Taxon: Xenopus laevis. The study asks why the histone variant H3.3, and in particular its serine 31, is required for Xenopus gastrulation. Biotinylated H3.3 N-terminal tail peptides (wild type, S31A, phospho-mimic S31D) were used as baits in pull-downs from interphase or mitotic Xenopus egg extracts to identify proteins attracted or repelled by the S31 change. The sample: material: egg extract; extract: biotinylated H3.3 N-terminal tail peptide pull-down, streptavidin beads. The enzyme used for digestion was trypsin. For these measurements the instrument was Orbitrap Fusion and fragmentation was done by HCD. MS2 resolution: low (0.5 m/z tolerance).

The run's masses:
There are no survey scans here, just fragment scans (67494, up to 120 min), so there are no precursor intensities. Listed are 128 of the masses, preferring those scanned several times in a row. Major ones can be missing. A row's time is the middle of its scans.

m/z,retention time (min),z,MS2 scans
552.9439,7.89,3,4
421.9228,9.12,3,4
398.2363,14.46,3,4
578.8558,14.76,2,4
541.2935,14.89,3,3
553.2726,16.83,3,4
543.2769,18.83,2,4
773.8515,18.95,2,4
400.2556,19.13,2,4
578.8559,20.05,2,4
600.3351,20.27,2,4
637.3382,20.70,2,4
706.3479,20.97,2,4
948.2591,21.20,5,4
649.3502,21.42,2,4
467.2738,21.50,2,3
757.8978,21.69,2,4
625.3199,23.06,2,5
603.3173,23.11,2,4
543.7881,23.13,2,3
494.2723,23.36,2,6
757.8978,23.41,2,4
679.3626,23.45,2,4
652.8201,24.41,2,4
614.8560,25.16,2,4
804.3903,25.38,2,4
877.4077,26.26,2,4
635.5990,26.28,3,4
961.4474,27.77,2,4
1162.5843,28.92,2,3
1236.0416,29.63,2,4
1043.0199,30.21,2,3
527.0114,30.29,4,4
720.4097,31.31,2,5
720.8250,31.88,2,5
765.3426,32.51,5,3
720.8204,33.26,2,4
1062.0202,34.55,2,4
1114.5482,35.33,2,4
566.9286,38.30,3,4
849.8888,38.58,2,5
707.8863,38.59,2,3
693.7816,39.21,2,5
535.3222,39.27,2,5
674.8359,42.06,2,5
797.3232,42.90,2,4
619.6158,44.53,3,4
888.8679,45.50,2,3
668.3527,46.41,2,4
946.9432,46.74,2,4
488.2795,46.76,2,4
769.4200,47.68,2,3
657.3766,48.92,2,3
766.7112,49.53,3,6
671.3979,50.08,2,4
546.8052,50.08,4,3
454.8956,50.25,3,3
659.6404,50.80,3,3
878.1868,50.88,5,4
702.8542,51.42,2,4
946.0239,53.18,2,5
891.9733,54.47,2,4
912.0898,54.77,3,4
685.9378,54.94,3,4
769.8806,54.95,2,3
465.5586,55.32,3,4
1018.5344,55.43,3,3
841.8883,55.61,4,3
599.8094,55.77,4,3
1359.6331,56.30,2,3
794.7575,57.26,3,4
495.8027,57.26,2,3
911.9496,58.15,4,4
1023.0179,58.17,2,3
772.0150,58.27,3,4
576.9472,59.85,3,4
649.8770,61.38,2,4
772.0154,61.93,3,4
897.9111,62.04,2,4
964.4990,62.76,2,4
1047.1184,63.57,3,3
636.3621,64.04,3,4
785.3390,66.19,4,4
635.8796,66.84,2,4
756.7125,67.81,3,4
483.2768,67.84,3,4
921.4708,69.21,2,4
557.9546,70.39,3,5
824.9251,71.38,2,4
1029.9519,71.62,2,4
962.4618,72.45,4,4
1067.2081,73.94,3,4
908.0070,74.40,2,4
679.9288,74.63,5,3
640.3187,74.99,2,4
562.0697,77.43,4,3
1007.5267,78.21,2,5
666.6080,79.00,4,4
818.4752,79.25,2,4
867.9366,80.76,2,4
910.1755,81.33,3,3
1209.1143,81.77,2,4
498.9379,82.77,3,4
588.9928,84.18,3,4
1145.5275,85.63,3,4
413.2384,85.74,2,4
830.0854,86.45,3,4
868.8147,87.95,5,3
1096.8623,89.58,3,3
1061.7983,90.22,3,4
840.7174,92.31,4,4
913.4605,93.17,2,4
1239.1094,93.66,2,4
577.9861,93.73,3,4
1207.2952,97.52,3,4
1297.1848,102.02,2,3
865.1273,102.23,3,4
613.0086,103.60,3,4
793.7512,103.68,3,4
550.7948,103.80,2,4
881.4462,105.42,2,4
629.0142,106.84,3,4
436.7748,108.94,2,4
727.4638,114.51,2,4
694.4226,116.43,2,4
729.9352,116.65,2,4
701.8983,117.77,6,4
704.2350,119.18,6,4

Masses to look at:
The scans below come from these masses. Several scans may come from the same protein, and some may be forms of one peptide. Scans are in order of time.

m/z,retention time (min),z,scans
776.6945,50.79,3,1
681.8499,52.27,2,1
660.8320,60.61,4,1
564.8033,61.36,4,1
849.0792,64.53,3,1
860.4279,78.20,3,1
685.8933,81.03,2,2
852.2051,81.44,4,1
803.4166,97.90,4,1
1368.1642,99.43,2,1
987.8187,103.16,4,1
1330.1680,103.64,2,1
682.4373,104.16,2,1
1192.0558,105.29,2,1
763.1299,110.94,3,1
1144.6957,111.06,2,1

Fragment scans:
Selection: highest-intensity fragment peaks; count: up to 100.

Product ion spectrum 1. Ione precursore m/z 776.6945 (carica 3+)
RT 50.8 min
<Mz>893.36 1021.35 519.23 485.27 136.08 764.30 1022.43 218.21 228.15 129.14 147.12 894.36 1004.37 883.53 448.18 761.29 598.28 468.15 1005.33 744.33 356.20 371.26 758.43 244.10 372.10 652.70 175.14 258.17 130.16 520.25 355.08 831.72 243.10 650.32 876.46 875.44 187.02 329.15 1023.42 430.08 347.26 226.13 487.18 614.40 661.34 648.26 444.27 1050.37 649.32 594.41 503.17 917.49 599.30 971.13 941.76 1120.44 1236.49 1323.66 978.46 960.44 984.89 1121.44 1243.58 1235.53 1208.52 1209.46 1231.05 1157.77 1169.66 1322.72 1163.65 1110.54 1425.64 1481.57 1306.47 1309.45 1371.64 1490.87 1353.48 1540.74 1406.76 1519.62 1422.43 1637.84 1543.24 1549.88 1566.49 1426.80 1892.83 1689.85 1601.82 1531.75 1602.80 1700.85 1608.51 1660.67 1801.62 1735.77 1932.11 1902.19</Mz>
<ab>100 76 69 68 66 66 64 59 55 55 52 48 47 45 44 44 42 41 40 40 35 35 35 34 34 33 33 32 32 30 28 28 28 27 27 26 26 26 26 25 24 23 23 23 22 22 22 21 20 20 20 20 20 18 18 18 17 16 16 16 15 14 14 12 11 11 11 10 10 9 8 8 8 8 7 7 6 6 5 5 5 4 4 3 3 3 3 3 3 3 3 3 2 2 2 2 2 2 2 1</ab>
Possible identities:
1. INQELYSSASDVQENMATEAK - secure
Assigned peaks: 147.12 -> y1 +K; 218.21 -> y2 +A; 347.26 -> y3 +E; 448.18 -> y4 +T; 519.23 -> y5 +A; 650.32 -> y6 +M; 764.30 -> y7 +N; 893.36 -> y8 +E; 1021.35 -> y9 +Q; 1120.44 -> y10 +V; 1235.53 -> y11 +D; 228.15 -> b2 +IN; 356.20 -> b3 +Q; 485.27 -> b4 +E; 243.10 -> b4++; 598.28 -> b5 +L; 761.29 -> b6 +Y; 1208.52 -> b11; 129.14 -> y1-H2O; 329.15 -> y3-H2O; 875.44 -> y8-H2O; 1004.37 -> y9-NH3; 744.33 -> b6-NH3; 917.49 -> b8-H2O; 1660.67 -> b15-H2O; 468.15 -> b4-NH3 or b8++; 978.46 -> a9 or y18-NH3++; 136.08 -> immonium Y; 520.25 -> y5 isotope; 599.30 -> b5 isotope; 894.36 -> y8 isotope; 1121.44 -> y10 isotope

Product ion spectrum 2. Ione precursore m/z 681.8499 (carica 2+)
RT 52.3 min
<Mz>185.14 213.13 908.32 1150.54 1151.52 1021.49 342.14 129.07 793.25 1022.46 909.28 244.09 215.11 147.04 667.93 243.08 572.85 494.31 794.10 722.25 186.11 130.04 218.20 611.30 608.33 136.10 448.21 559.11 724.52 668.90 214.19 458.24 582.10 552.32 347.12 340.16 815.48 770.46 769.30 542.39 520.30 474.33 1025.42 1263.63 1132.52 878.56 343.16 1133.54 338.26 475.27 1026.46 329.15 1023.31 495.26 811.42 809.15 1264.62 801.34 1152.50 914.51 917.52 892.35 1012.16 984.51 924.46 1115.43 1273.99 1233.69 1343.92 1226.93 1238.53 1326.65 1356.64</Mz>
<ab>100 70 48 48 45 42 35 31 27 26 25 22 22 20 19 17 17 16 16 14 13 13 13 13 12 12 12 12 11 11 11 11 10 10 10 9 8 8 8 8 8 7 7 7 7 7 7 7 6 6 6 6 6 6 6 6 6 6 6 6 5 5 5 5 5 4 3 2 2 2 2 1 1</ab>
Possible identities:
1. VLELDANNFEAK - secure
Assigned peaks: 147.04 -> y1 +K; 218.20 -> y2 +A; 347.12 -> y3 +E; 494.31 -> y4 +F; 608.33 -> y5 +N; 722.25 -> y6 +N; 793.25 -> y7 +A; 908.32 -> y8 +D; 1021.49 -> y9 +L; 1150.54 -> y10 +E; 1263.63 -> y11 +L; 213.13 -> b2 +VL; 342.14 -> b3 +E; 129.07 -> y1-H2O; 329.15 -> y3-H2O; 1132.52 -> y10-H2O; 552.32 -> b5-H2O; 185.14 -> a2; 542.39 -> a5; 495.26 -> y4 isotope; 794.10 -> y7 isotope; 909.28 -> y8 isotope; 1022.46 -> y9 isotope; 1264.62 -> y11 isotope

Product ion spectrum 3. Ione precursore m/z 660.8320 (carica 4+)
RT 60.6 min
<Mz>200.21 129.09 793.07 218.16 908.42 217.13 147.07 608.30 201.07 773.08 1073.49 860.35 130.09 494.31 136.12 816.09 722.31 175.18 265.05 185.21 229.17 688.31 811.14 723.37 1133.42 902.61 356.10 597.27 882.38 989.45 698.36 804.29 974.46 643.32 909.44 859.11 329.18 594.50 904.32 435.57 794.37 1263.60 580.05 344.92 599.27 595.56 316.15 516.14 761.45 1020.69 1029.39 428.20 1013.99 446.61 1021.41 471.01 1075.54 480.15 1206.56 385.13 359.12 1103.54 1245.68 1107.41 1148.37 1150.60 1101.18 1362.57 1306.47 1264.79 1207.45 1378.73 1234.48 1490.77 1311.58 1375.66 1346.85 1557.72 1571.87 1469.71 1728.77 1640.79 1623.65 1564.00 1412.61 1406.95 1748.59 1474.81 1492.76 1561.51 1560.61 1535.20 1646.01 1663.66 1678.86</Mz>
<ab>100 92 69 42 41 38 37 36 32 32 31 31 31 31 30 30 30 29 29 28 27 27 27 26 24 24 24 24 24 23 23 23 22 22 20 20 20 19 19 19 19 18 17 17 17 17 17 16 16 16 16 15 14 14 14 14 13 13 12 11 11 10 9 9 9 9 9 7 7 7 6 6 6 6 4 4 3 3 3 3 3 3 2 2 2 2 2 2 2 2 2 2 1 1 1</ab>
Possible identities:
1. NLQGAKEDYEKVLELDANNFEAK isolated at M+2 - secure
Assigned peaks: 147.07 -> y1 +K; 218.16 -> y2 +A; 494.31 -> y4 +FE; 608.30 -> y5 +N; 722.31 -> y6 +N; 908.42 -> y8 +DA; 1021.41 -> y9 +L; 1150.60 -> y10 +E; 1263.60 -> y11 +L; 1362.57 -> y12 +V; 1490.77 -> y13 +K; 1013.99 -> y17++; 1206.56 -> y21++; 356.10 -> b3 +NLQ; 1375.66 -> b12; 688.31 -> b12++; 1073.49 -> b19++; 129.09 -> y1-H2O; 329.18 -> y3-H2O; 200.21 -> a2 or y2-H2O; 136.12 -> immonium Y; 909.44 -> y8 isotope; 1264.79 -> y11 isotope

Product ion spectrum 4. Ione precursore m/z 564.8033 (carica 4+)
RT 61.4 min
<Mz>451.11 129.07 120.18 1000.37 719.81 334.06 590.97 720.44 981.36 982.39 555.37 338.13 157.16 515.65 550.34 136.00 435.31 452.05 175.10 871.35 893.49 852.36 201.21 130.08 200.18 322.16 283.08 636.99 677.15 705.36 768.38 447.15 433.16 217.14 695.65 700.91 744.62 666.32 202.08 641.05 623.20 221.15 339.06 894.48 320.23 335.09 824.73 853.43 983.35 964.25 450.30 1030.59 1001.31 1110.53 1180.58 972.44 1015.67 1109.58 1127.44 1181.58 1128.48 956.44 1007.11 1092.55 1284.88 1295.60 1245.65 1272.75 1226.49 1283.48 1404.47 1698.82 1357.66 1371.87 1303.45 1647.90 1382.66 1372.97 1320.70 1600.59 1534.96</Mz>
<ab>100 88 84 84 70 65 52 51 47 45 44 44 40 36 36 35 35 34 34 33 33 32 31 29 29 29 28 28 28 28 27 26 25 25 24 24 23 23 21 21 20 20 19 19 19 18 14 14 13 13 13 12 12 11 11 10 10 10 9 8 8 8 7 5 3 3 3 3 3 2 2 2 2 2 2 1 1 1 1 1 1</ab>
Possible identities:
1. VGAEDHLYVLEHNLHQLIR - secure
Assigned peaks: 175.10 -> y1 +R; 201.21 -> y3++ +LI; 666.32 -> y5 +HQ; 893.49 -> y7 +NL; 447.15 -> y7++; 1030.59 -> y8 +H; 1272.75 -> y10 +LE; 636.99 -> y10++; 1371.87 -> y11 +V; 1534.96 -> y12 +Y; 768.38 -> y12++; 1647.90 -> y13 +L; 824.73 -> y13++; 550.34 -> y13+++; 700.91 -> y17+++; 719.81 -> y18+++ +G; 157.16 -> b2 +VG; 1226.49 -> b11; 129.07 -> a2; 200.18 -> a3; 956.44 -> a9; 136.00 -> immonium Y; 894.48 -> y7 isotope; 1372.97 -> y11 isotope

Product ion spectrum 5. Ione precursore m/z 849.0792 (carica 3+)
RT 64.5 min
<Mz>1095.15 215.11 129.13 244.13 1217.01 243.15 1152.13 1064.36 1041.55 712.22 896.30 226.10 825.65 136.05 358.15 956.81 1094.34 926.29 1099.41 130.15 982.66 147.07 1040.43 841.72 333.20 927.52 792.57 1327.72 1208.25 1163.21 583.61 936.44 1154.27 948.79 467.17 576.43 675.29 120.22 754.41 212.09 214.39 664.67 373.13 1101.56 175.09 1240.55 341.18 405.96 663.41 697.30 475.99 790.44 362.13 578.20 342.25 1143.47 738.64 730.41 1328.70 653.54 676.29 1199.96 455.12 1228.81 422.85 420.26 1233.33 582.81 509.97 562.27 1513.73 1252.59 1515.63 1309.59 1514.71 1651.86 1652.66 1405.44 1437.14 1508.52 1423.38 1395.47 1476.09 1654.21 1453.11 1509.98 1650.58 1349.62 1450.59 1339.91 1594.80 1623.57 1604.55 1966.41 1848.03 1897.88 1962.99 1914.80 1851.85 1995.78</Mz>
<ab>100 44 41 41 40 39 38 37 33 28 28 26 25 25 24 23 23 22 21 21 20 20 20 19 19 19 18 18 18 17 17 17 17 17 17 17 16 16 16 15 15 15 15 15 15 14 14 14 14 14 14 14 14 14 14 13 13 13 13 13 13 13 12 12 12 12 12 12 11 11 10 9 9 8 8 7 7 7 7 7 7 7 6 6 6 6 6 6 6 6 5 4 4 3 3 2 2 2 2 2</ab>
Possible identities:
1. IEDPQIQAHWSSINDVYESSVK - secure
Assigned peaks: 147.07 -> y1 +K; 333.20 -> y3 +SV; 420.26 -> y4 +S; 712.22 -> y6 +YE; 926.29 -> y8 +DV; 1040.43 -> y9 +N; 1240.55 -> y11 +SI; 1327.72 -> y12 +S; 664.67 -> y12++; 1513.73 -> y13 +W; 1962.99 -> y17; 1094.34 -> y19++ +PQ; 1152.13 -> y20++ +D; 1217.01 -> y21++ +E; 243.15 -> b2 +IE; 358.15 -> b3 +D; 455.12 -> b4 +P; 653.54 -> b11++; 697.30 -> b12++ +S; 1199.96 -> b21++; 129.13 -> y1-H2O; 1309.59 -> y12-H2O; 215.11 -> a2; 136.05 -> immonium Y; 1328.70 -> y12 isotope; 1514.71 -> y13 isotope

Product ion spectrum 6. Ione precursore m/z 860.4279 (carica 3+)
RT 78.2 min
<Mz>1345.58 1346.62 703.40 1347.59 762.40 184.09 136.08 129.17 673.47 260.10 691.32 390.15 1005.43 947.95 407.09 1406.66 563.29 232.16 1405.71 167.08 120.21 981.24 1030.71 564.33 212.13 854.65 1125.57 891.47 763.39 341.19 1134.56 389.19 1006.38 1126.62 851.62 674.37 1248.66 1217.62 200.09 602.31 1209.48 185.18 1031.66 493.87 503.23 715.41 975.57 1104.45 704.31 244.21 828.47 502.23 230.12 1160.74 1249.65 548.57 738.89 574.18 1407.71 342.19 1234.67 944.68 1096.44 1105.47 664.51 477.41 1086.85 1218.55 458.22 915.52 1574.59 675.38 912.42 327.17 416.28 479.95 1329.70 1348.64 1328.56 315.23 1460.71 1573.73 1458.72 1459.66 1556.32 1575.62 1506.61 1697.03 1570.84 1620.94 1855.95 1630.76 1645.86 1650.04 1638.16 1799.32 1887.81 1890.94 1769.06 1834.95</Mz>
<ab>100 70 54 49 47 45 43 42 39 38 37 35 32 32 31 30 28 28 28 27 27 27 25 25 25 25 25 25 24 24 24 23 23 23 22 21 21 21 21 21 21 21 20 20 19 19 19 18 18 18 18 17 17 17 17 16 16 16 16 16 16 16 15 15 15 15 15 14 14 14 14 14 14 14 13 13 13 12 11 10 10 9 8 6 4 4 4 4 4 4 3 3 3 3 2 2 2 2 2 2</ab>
Possible identities:
1. QMFLATWKDIPNENEAQFQIR - secure
Assigned peaks: 416.28 -> y3 +QIR; 563.29 -> y4 +F; 691.32 -> y5 +Q; 762.40 -> y6 +A; 891.47 -> y7 +E; 1005.43 -> y8 +N; 1134.56 -> y9 +E; 1248.66 -> y10 +N; 1345.58 -> y11 +P; 673.47 -> y11++; 1458.72 -> y12 +I; 1573.73 -> y13 +D; 851.62 -> y14++ +K; 1887.81 -> y15 +W; 1030.71 -> y17++ +AT; 1086.85 -> y18++ +L; 1160.74 -> y19++ +F; 260.10 -> b2 +QM; 407.09 -> b3 +F; 1234.67 -> b10; 1574.59 -> b13 +PNE; 1328.56 -> y11-NH3; 389.19 -> b3-H2O; 390.15 -> b3-NH3; 502.23 -> b4-H2O; 574.18 -> b5-NH3; 1104.45 -> b9-NH3; 503.23 -> y8++ or b4-NH3; 944.68 -> y15++ or b16++; 854.65 -> prec-H2O+++; 763.39 -> y6 isotope; 1105.47 -> b9-NH3 isotope; 1249.65 -> y10 isotope; 1346.62 -> y11 isotope; 1459.66 -> y12 isotope; 1575.62 -> b13 isotope

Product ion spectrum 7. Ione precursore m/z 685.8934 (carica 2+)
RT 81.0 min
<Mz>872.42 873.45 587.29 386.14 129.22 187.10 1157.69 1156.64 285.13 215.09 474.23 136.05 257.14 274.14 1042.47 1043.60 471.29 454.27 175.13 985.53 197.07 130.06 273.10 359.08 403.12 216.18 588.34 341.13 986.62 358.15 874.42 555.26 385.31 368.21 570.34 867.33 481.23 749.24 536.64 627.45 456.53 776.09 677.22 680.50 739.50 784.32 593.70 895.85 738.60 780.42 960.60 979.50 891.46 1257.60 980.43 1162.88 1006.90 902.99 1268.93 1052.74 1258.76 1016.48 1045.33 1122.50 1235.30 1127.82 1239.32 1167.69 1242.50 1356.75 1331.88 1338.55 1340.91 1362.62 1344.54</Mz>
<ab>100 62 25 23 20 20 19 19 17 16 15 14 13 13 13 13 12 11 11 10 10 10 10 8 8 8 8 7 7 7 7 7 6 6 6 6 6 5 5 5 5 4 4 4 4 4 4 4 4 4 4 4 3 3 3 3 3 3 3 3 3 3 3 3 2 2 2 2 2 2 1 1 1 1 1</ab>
Possible identities:
1. LTNGIWVLAEVR - secure
Assigned peaks: 175.13 -> y1 +R; 274.14 -> y2 +V; 403.12 -> y3 +E; 474.23 -> y4 +A; 587.29 -> y5 +L; 872.42 -> y7 +WV; 985.53 -> y8 +I; 1042.47 -> y9 +G; 1156.64 -> y10 +N; 1257.60 -> y11 +T; 215.09 -> b2 +LT; 386.14 -> b4 +NG; 784.32 -> b7 +IWV; 257.14 -> y2-NH3; 197.07 -> b2-H2O; 368.21 -> b4-H2O; 481.23 -> b5-H2O; 187.10 -> a2; 358.15 -> a4; 471.29 -> a5; 588.34 -> y5 isotope; 873.45 -> y7 isotope; 986.62 -> y8 isotope; 1258.76 -> y11 isotope

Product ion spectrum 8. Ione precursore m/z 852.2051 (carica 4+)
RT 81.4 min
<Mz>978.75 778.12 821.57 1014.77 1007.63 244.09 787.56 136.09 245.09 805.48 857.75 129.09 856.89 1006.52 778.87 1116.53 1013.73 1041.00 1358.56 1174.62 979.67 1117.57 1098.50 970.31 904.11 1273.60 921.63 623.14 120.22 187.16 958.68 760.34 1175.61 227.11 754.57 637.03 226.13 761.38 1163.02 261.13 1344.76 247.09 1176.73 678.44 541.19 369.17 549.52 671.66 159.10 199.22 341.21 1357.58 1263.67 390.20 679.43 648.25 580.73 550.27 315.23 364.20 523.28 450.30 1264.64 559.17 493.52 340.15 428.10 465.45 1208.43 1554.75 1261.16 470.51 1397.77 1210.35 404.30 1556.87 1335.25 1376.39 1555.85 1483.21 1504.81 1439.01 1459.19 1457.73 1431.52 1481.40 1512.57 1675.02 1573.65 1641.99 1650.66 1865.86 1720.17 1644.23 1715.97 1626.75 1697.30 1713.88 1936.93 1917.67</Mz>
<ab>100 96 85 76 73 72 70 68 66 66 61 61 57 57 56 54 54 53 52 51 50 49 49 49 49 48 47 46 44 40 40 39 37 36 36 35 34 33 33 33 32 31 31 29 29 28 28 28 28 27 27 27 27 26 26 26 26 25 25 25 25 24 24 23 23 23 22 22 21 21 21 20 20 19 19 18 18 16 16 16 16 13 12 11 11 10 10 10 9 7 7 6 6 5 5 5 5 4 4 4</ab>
Possible identities:
1. LHLQSTDYGTFLANEASPLAVSVIDDKLKEK isolated at M+3 - probable
Assigned peaks: 404.30 -> y3 +KEK; 760.34 -> y6 +DKL; 1174.62 -> y10; 1273.60 -> y11 +V; 1344.76 -> y12 +A; 1457.73 -> y13 +L; 1554.75 -> y14 +P; 778.12 -> y14++; 1641.99 -> y15 +S; 821.57 -> y15++; 856.89 -> y16++ +A; 921.63 -> y17++ +E; 978.75 -> y18++ +N; 364.20 -> b3 +LHL; 958.68 -> b8; 1116.53 -> b10 +GT; 559.17 -> b10++; 1263.67 -> b11 +F; 1208.43 -> b23++; 129.09 -> y1-H2O; 1098.50 -> b10-H2O; 120.22 -> immonium F; 136.09 -> immonium Y; 1175.61 -> y10 isotope; 1555.85 -> y14 isotope

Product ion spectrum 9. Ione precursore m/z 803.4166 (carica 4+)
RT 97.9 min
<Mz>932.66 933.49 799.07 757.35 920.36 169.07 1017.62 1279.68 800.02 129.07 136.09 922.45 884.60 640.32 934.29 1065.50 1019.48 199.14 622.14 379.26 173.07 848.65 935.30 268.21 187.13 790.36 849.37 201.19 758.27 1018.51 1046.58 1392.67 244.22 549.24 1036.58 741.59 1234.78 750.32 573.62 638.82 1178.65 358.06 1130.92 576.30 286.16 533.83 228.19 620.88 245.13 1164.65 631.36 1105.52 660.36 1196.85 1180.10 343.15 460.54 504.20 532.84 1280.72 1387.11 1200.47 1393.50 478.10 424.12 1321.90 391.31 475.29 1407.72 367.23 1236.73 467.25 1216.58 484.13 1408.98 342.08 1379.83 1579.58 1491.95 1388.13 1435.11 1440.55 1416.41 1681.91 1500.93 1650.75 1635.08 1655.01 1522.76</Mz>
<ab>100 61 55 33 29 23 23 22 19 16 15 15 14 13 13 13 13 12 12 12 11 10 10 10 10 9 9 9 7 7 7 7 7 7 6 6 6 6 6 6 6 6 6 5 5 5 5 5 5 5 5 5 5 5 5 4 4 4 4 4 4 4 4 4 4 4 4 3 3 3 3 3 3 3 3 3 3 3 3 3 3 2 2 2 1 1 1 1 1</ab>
Possible identities:
1. VVSTFSESLNIGIPAVPTNSFQLESDFRR - secure
Assigned peaks: 478.10 -> y3 +FRR; 922.45 -> y7; 848.65 -> y14++; 932.66 -> y16++ +PA; 622.14 -> y16+++; 1017.62 -> y18++ +GI; 199.14 -> b2 +VV; 286.16 -> b3 +S; 750.32 -> b7; 1234.78 -> b12; 576.30 -> y4-NH3; 268.21 -> b3-H2O; 1046.58 -> b10-H2O; 1216.58 -> b12-H2O; 1036.58 -> a10; 1065.50 -> y19-H2O++ or y19-NH3++

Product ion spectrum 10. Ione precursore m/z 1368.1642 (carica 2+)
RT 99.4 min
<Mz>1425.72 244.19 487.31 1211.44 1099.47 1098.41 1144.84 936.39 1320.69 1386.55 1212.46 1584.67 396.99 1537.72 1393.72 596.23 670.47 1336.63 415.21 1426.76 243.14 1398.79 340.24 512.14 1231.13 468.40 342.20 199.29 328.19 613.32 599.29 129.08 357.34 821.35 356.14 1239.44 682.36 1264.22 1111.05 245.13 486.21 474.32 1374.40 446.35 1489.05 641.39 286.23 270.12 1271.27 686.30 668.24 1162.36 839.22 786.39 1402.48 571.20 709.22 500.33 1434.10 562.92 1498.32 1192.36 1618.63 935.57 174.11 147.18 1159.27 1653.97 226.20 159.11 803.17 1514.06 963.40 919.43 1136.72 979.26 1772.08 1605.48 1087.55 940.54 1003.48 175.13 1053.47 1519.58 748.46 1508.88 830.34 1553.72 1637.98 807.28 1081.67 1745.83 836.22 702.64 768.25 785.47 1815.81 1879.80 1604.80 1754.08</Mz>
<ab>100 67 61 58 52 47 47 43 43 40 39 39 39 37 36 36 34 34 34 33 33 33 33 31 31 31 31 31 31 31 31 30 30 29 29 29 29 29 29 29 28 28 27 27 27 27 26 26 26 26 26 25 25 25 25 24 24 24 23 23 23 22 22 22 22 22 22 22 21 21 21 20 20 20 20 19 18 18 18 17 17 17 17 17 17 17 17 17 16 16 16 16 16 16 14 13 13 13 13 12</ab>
Possible identities:
1. ILEDGIASGPEDIDVIYNNGYGWPK - secure
Assigned peaks: 147.18 -> y1 +K; 244.19 -> y2 +P; 487.31 -> y4 +GW; 821.35 -> y7 +NGY; 1098.41 -> y9 +YN; 1211.44 -> y10 +I; 1425.72 -> y12 +DV; 1879.80 -> y16; 940.54 -> y16++; 356.14 -> b3 +ILE; 641.39 -> b6 +DGI; 1637.98 -> b16; 129.08 -> y1-H2O; 226.20 -> y2-H2O; 199.29 -> a2; 328.19 -> a3; 500.33 -> a5; 935.57 -> b10-H2O or y8; 159.11 -> immonium W; 1212.46 -> y10 isotope; 1426.76 -> y12 isotope

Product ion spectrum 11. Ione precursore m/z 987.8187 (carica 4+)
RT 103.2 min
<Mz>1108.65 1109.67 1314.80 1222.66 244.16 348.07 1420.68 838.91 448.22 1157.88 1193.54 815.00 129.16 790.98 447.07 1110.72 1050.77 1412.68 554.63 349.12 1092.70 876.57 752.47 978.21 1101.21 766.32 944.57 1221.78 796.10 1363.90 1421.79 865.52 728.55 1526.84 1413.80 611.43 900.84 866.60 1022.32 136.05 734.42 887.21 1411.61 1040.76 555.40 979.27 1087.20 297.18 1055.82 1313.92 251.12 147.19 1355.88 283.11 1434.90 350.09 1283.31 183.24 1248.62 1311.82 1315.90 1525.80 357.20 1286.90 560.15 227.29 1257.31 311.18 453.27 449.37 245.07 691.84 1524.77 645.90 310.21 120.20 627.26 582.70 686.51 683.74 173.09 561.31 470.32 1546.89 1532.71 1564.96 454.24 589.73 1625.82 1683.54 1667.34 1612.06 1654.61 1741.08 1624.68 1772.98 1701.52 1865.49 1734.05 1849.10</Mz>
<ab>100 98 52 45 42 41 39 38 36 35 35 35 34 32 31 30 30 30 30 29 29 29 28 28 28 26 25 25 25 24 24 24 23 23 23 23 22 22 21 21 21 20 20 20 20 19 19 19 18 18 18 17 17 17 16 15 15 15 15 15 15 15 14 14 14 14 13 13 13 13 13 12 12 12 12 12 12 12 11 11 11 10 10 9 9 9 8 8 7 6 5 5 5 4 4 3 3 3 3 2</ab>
Possible identities:
1. HLQLAVRNDEELNKLLGGVTIAQGGVLPNIQSVLLPK isolated at M+1 - secure
Assigned peaks: 147.19 -> y1 +K; 244.16 -> y2 +P; 357.20 -> y3 +L; 470.32 -> y4 +L; 1108.65 -> y10; 1221.78 -> y11 +L; 611.43 -> y11++; 1434.90 -> y14 +GGV; 1849.10 -> y35++; 251.12 -> b2 +HL; 1532.71 -> b13; 1050.77 -> b19++; 1101.21 -> b20++ +T; 1157.88 -> b21++ +I; 1193.54 -> b22++ +A; 796.10 -> b22+++; 1257.31 -> b23++ +Q; 838.91 -> b23+++; 1363.90 -> b26++ +GGV; 1420.68 -> b27++ +L; 1525.80 -> b29++ +PN; 129.16 -> y1-H2O; 453.27 -> y4-NH3

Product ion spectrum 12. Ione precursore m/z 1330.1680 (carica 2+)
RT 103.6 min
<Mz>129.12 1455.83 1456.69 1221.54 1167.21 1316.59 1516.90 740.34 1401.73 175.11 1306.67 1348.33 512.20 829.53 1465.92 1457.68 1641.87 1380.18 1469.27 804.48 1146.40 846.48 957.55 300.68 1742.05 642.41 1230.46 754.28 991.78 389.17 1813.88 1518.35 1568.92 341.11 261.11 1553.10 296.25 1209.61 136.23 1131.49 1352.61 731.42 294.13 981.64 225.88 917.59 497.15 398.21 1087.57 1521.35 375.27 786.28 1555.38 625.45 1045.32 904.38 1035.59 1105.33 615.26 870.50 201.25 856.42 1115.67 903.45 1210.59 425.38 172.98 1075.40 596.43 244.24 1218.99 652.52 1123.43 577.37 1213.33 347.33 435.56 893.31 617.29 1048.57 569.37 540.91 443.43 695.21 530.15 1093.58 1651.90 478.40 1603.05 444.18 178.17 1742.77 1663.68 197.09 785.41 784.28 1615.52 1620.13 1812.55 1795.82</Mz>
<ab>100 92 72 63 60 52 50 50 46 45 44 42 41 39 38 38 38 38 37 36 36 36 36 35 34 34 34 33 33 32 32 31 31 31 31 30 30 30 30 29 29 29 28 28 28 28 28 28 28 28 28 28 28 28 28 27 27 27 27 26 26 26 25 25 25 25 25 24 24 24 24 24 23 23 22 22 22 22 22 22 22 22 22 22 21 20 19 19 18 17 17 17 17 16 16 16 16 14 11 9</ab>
Possible identities:
1. QLFASLWATGQPQAQQYAFFAER isolated at M+1 - uncertain
2. QLFASLWATGQPQ[+0.9840]AQQYAFFAER - outside chance
3. QLFASLWATGQ[+0.9840]PQAQQYAFFAER - outside chance
Assigned peaks for the leading candidate: 175.11 -> y1 +R; 375.27 -> y3 +AE; 740.34 -> y6 +AFF; 903.45 -> y7 +Y; 1230.46 -> y10 +AQQ; 1455.83 -> y12 +PQ; 1742.05 -> y15 +TGQ; 389.17 -> b3 +QLF; 846.48 -> b7; 917.59 -> b8 +A; 1075.40 -> b10 +TG; 1795.82 -> y16-NH3; 443.43 -> b4-NH3; 530.15 -> b5-NH3; 642.41 -> b6-H2O; 829.53 -> b7-NH3; 136.23 -> immonium Y; 1456.69 -> y12 isotope

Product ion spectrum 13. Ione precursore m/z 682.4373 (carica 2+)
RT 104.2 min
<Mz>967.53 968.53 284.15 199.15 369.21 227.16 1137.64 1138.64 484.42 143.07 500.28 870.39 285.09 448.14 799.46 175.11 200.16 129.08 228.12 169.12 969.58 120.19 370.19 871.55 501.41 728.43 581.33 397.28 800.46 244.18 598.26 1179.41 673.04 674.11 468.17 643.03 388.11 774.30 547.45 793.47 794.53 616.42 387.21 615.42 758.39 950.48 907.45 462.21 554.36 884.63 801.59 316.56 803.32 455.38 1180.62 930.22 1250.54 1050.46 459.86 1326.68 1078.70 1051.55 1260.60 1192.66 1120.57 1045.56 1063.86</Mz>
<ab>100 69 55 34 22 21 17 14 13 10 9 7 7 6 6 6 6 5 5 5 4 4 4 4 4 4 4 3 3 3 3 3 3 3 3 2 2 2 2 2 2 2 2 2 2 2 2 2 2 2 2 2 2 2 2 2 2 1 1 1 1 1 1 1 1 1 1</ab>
Possible identities:
1. LIGIPAALDIIVR - secure
Assigned peaks: 175.11 -> y1 +R; 387.21 -> y3 +IV; 500.28 -> y4 +I; 615.42 -> y5 +D; 728.43 -> y6 +L; 799.46 -> y7 +A; 870.39 -> y8 +A; 967.53 -> y9 +P; 484.42 -> y9++; 1137.64 -> y11 +GI; 227.16 -> b2 +LI; 284.15 -> b3 +G; 397.28 -> b4 +I; 598.26 -> y5-NH3; 950.48 -> y9-NH3; 547.45 -> b6-H2O; 199.15 -> a2; 369.21 -> a4 or y3-H2O; 501.41 -> y4 isotope; 800.46 -> y7 isotope; 871.55 -> y8 isotope; 968.53 -> y9 isotope; 1138.64 -> y11 isotope

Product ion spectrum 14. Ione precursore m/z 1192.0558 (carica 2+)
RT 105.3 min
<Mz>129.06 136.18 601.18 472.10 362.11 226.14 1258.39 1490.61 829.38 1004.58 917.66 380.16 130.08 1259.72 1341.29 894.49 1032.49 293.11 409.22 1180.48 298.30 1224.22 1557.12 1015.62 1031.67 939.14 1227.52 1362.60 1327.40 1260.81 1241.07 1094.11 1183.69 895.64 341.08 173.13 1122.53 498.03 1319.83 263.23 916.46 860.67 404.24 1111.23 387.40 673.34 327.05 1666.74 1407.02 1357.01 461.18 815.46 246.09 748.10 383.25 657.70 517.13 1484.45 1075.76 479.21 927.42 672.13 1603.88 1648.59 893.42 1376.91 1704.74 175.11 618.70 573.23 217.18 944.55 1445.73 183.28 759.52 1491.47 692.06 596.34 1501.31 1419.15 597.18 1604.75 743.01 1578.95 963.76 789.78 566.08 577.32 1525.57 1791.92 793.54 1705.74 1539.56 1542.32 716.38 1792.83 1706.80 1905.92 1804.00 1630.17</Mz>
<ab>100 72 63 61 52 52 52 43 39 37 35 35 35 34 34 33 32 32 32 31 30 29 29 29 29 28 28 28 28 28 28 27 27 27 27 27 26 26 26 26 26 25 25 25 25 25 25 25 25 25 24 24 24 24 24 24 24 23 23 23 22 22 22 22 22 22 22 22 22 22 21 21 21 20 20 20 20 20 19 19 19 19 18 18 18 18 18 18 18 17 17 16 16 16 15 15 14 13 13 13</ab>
Possible identities:
1. YESVISTLCENLDSLDEPEAR - secure
Assigned peaks: 175.11 -> y1 +R; 246.09 -> y2 +A; 472.10 -> y4 +PE; 601.18 -> y5 +E; 716.38 -> y6 +D; 829.38 -> y7 +L; 916.46 -> y8 +S; 1031.67 -> y9 +D; 1258.39 -> y11 +NL; 1490.61 -> y13 +CE; 1603.88 -> y14 +L; 1704.74 -> y15 +T; 1791.92 -> y16 +S; 293.11 -> b2 +YE; 380.16 -> b3 +S; 479.21 -> b4 +V; 893.42 -> b8; 362.11 -> b3-H2O; 461.18 -> b4-H2O; 1491.47 -> y13 isotope; 1604.75 -> y14 isotope; 1705.74 -> y15 isotope; 1792.83 -> y16 isotope

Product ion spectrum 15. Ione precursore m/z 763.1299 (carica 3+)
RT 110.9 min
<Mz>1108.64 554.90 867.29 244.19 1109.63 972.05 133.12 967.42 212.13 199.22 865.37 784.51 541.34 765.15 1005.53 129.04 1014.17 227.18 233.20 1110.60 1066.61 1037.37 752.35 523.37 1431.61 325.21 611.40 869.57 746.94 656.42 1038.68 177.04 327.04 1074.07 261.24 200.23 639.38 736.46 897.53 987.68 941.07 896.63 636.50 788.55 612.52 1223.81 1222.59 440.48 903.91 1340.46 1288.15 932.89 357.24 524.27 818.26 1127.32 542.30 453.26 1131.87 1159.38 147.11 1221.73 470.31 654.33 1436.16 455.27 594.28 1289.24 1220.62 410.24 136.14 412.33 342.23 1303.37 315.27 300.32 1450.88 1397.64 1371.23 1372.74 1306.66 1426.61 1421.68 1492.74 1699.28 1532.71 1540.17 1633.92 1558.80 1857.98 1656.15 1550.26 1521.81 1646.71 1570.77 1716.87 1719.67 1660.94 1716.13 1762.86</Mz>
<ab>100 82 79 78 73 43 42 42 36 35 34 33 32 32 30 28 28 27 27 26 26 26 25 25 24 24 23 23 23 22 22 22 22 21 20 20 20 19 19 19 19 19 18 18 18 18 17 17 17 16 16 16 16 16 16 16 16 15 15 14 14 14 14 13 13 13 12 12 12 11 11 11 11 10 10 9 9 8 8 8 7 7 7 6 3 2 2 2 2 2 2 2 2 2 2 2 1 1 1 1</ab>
Possible identities:
1. LLGGVTIAQGGVLPNIQSVLLPK - secure
Assigned peaks: 147.11 -> y1 +K; 244.19 -> y2 +P; 357.24 -> y3 +L; 470.31 -> y4 +L; 656.42 -> y6 +SV; 784.51 -> y7 +Q; 897.53 -> y8 +I; 1108.64 -> y10 +PN; 554.90 -> y10++; 1221.73 -> y11 +L; 611.40 -> y11++; 1633.92 -> y16; 227.18 -> b2 +LL; 541.34 -> b6; 654.33 -> b7 +I; 967.42 -> b11; 1066.61 -> b12 +V; 752.35 -> b16++; 129.04 -> y1-H2O; 453.26 -> y4-NH3; 523.37 -> b6-H2O; 636.50 -> b7-H2O; 1372.74 -> b15-H2O; 199.22 -> a2; 412.33 -> a5; 639.38 -> y6-NH3 or b14++; 542.30 -> b6 isotope; 1109.63 -> y10 isotope

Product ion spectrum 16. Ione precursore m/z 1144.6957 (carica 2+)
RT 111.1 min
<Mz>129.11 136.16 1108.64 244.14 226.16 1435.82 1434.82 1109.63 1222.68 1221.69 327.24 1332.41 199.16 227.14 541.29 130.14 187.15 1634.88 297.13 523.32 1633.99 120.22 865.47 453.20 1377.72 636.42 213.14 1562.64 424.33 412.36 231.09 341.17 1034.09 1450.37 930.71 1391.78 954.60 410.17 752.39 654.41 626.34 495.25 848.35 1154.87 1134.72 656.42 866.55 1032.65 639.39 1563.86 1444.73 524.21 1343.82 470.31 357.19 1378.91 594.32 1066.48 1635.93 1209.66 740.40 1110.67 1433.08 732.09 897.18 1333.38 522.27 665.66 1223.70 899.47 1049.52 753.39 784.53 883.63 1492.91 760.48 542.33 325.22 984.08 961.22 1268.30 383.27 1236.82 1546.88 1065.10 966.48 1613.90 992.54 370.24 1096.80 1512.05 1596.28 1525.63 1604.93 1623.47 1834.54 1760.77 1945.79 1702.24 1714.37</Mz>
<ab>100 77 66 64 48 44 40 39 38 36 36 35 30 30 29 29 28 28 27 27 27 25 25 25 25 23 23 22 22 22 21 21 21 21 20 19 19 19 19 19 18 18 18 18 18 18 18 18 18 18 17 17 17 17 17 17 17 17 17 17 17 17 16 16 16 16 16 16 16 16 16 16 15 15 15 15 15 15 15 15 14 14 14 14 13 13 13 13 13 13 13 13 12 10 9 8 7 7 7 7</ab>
Possible identities:
1. LLGGVTIAQGGVLPNIQSVLLPK isolated at M+1 - probable
2. LLGGVTIAQGGVLPN[+0.9840]IQSVLLPK - outside chance
Assigned peaks for the leading candidate: 244.14 -> y2 +PK; 357.19 -> y3 +L; 470.31 -> y4 +L; 656.42 -> y6 +SV; 784.53 -> y7 +Q; 1108.64 -> y10 +PNI; 1221.69 -> y11 +L; 1377.72 -> y13 +GV; 1434.82 -> y14 +G; 1633.99 -> y16 +AQ; 341.17 -> b4; 541.29 -> b6 +VT; 654.41 -> b7 +I; 1066.48 -> b12; 129.11 -> y1-H2O; 226.16 -> y2-H2O; 639.39 -> y6-NH3; 523.32 -> b6-H2O; 636.42 -> b7-H2O; 1049.52 -> b12-NH3; 1613.90 -> b17-H2O; 199.16 -> a2; 626.34 -> a7; 1109.63 -> y10 isotope; 1378.91 -> y13 isotope; 1435.82 -> y14 isotope; 1634.88 -> y16 isotope

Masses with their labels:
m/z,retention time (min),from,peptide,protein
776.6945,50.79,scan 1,INQELYSSASDVQENMATEAK,rpap3
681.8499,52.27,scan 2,VLELDANNFEAK,rpap3
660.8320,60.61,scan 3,NLQGAKEDYEKVLELDANNFEAK isolated at M+2,rpap3
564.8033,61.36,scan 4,VGAEDHLYVLEHNLHQLIR,med17.L
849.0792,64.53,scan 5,IEDPQIQAHWSSINDVYESSVK,med17.L
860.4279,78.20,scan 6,QMFLATWKDIPNENEAQFQIR,ap1b1.L
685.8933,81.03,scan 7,LTNGIWVLAEVR,ap1b1.L
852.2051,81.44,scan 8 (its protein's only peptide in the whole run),LHLQSTDYGTFLANEASPLAVSVIDDKLKEK isolated at M+3,V-type proton ATPase subunit (A0A974HN83) (rests on one peptide)
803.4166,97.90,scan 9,VVSTFSESLNIGIPAVPTNSFQLESDFRR,rpap3
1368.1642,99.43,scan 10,ILEDGIASGPEDIDVIYNNGYGWPK,ehhadh.S
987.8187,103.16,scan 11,HLQLAVRNDEELNKLLGGVTIAQGGVLPNIQSVLLPK isolated at M+1,Histone H4 (A0A8J1MPN6)
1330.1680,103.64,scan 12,QLFASLWATGQPQAQQYAFFAER isolated at M+1 (only a guess),"ehhadh.S, if the peptide is right"
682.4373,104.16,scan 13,LIGIPAALDIIVR,ehhadh.S
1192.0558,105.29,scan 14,YESVISTLCENLDSLDEPEAR,ap1b1.L
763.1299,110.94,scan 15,LLGGVTIAQGGVLPNIQSVLLPK,Histone H4 (A0A8J1MPN6)
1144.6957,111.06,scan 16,LLGGVTIAQGGVLPNIQSVLLPK isolated at M+1,Histone H4 (A0A8J1MPN6)

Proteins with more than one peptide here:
- Scans 1, 2, 3 and 9: 4 peptides of RNA polymerase II-associated protein 3 (rpap3, Q6NU95). These scans cover residues 215-237, 243-263 and 525-553 of its 660 residues.
- Scans 4 and 5: 2 peptides of Mediator of RNA polymerase II transcription subunit 17 (med17.L, A0A8J0UDY0). These scans cover residues 357-375 and 450-471 of its 644 residues.
- Scans 6, 7 and 14: 3 peptides of AP complex subunit beta (ap1b1.L, A0A1L8I0E8). These scans cover residues 425-445, 844-864 and 902-913 of its 946 residues.
- Scans 10 and 13: 2 peptides of Peroxisomal bifunctional enzyme (ehhadh.S, A0A1L8EPM2). These scans cover residues 142-154 and 638-662 of its 727 residues. Scan 12 may belong here too.
- Scans 11, 15 and 16: 2 peptides of Histone H4 (LOC121402047, A0A8J1MPN6). These scans cover residues 374-410 of its 593 residues.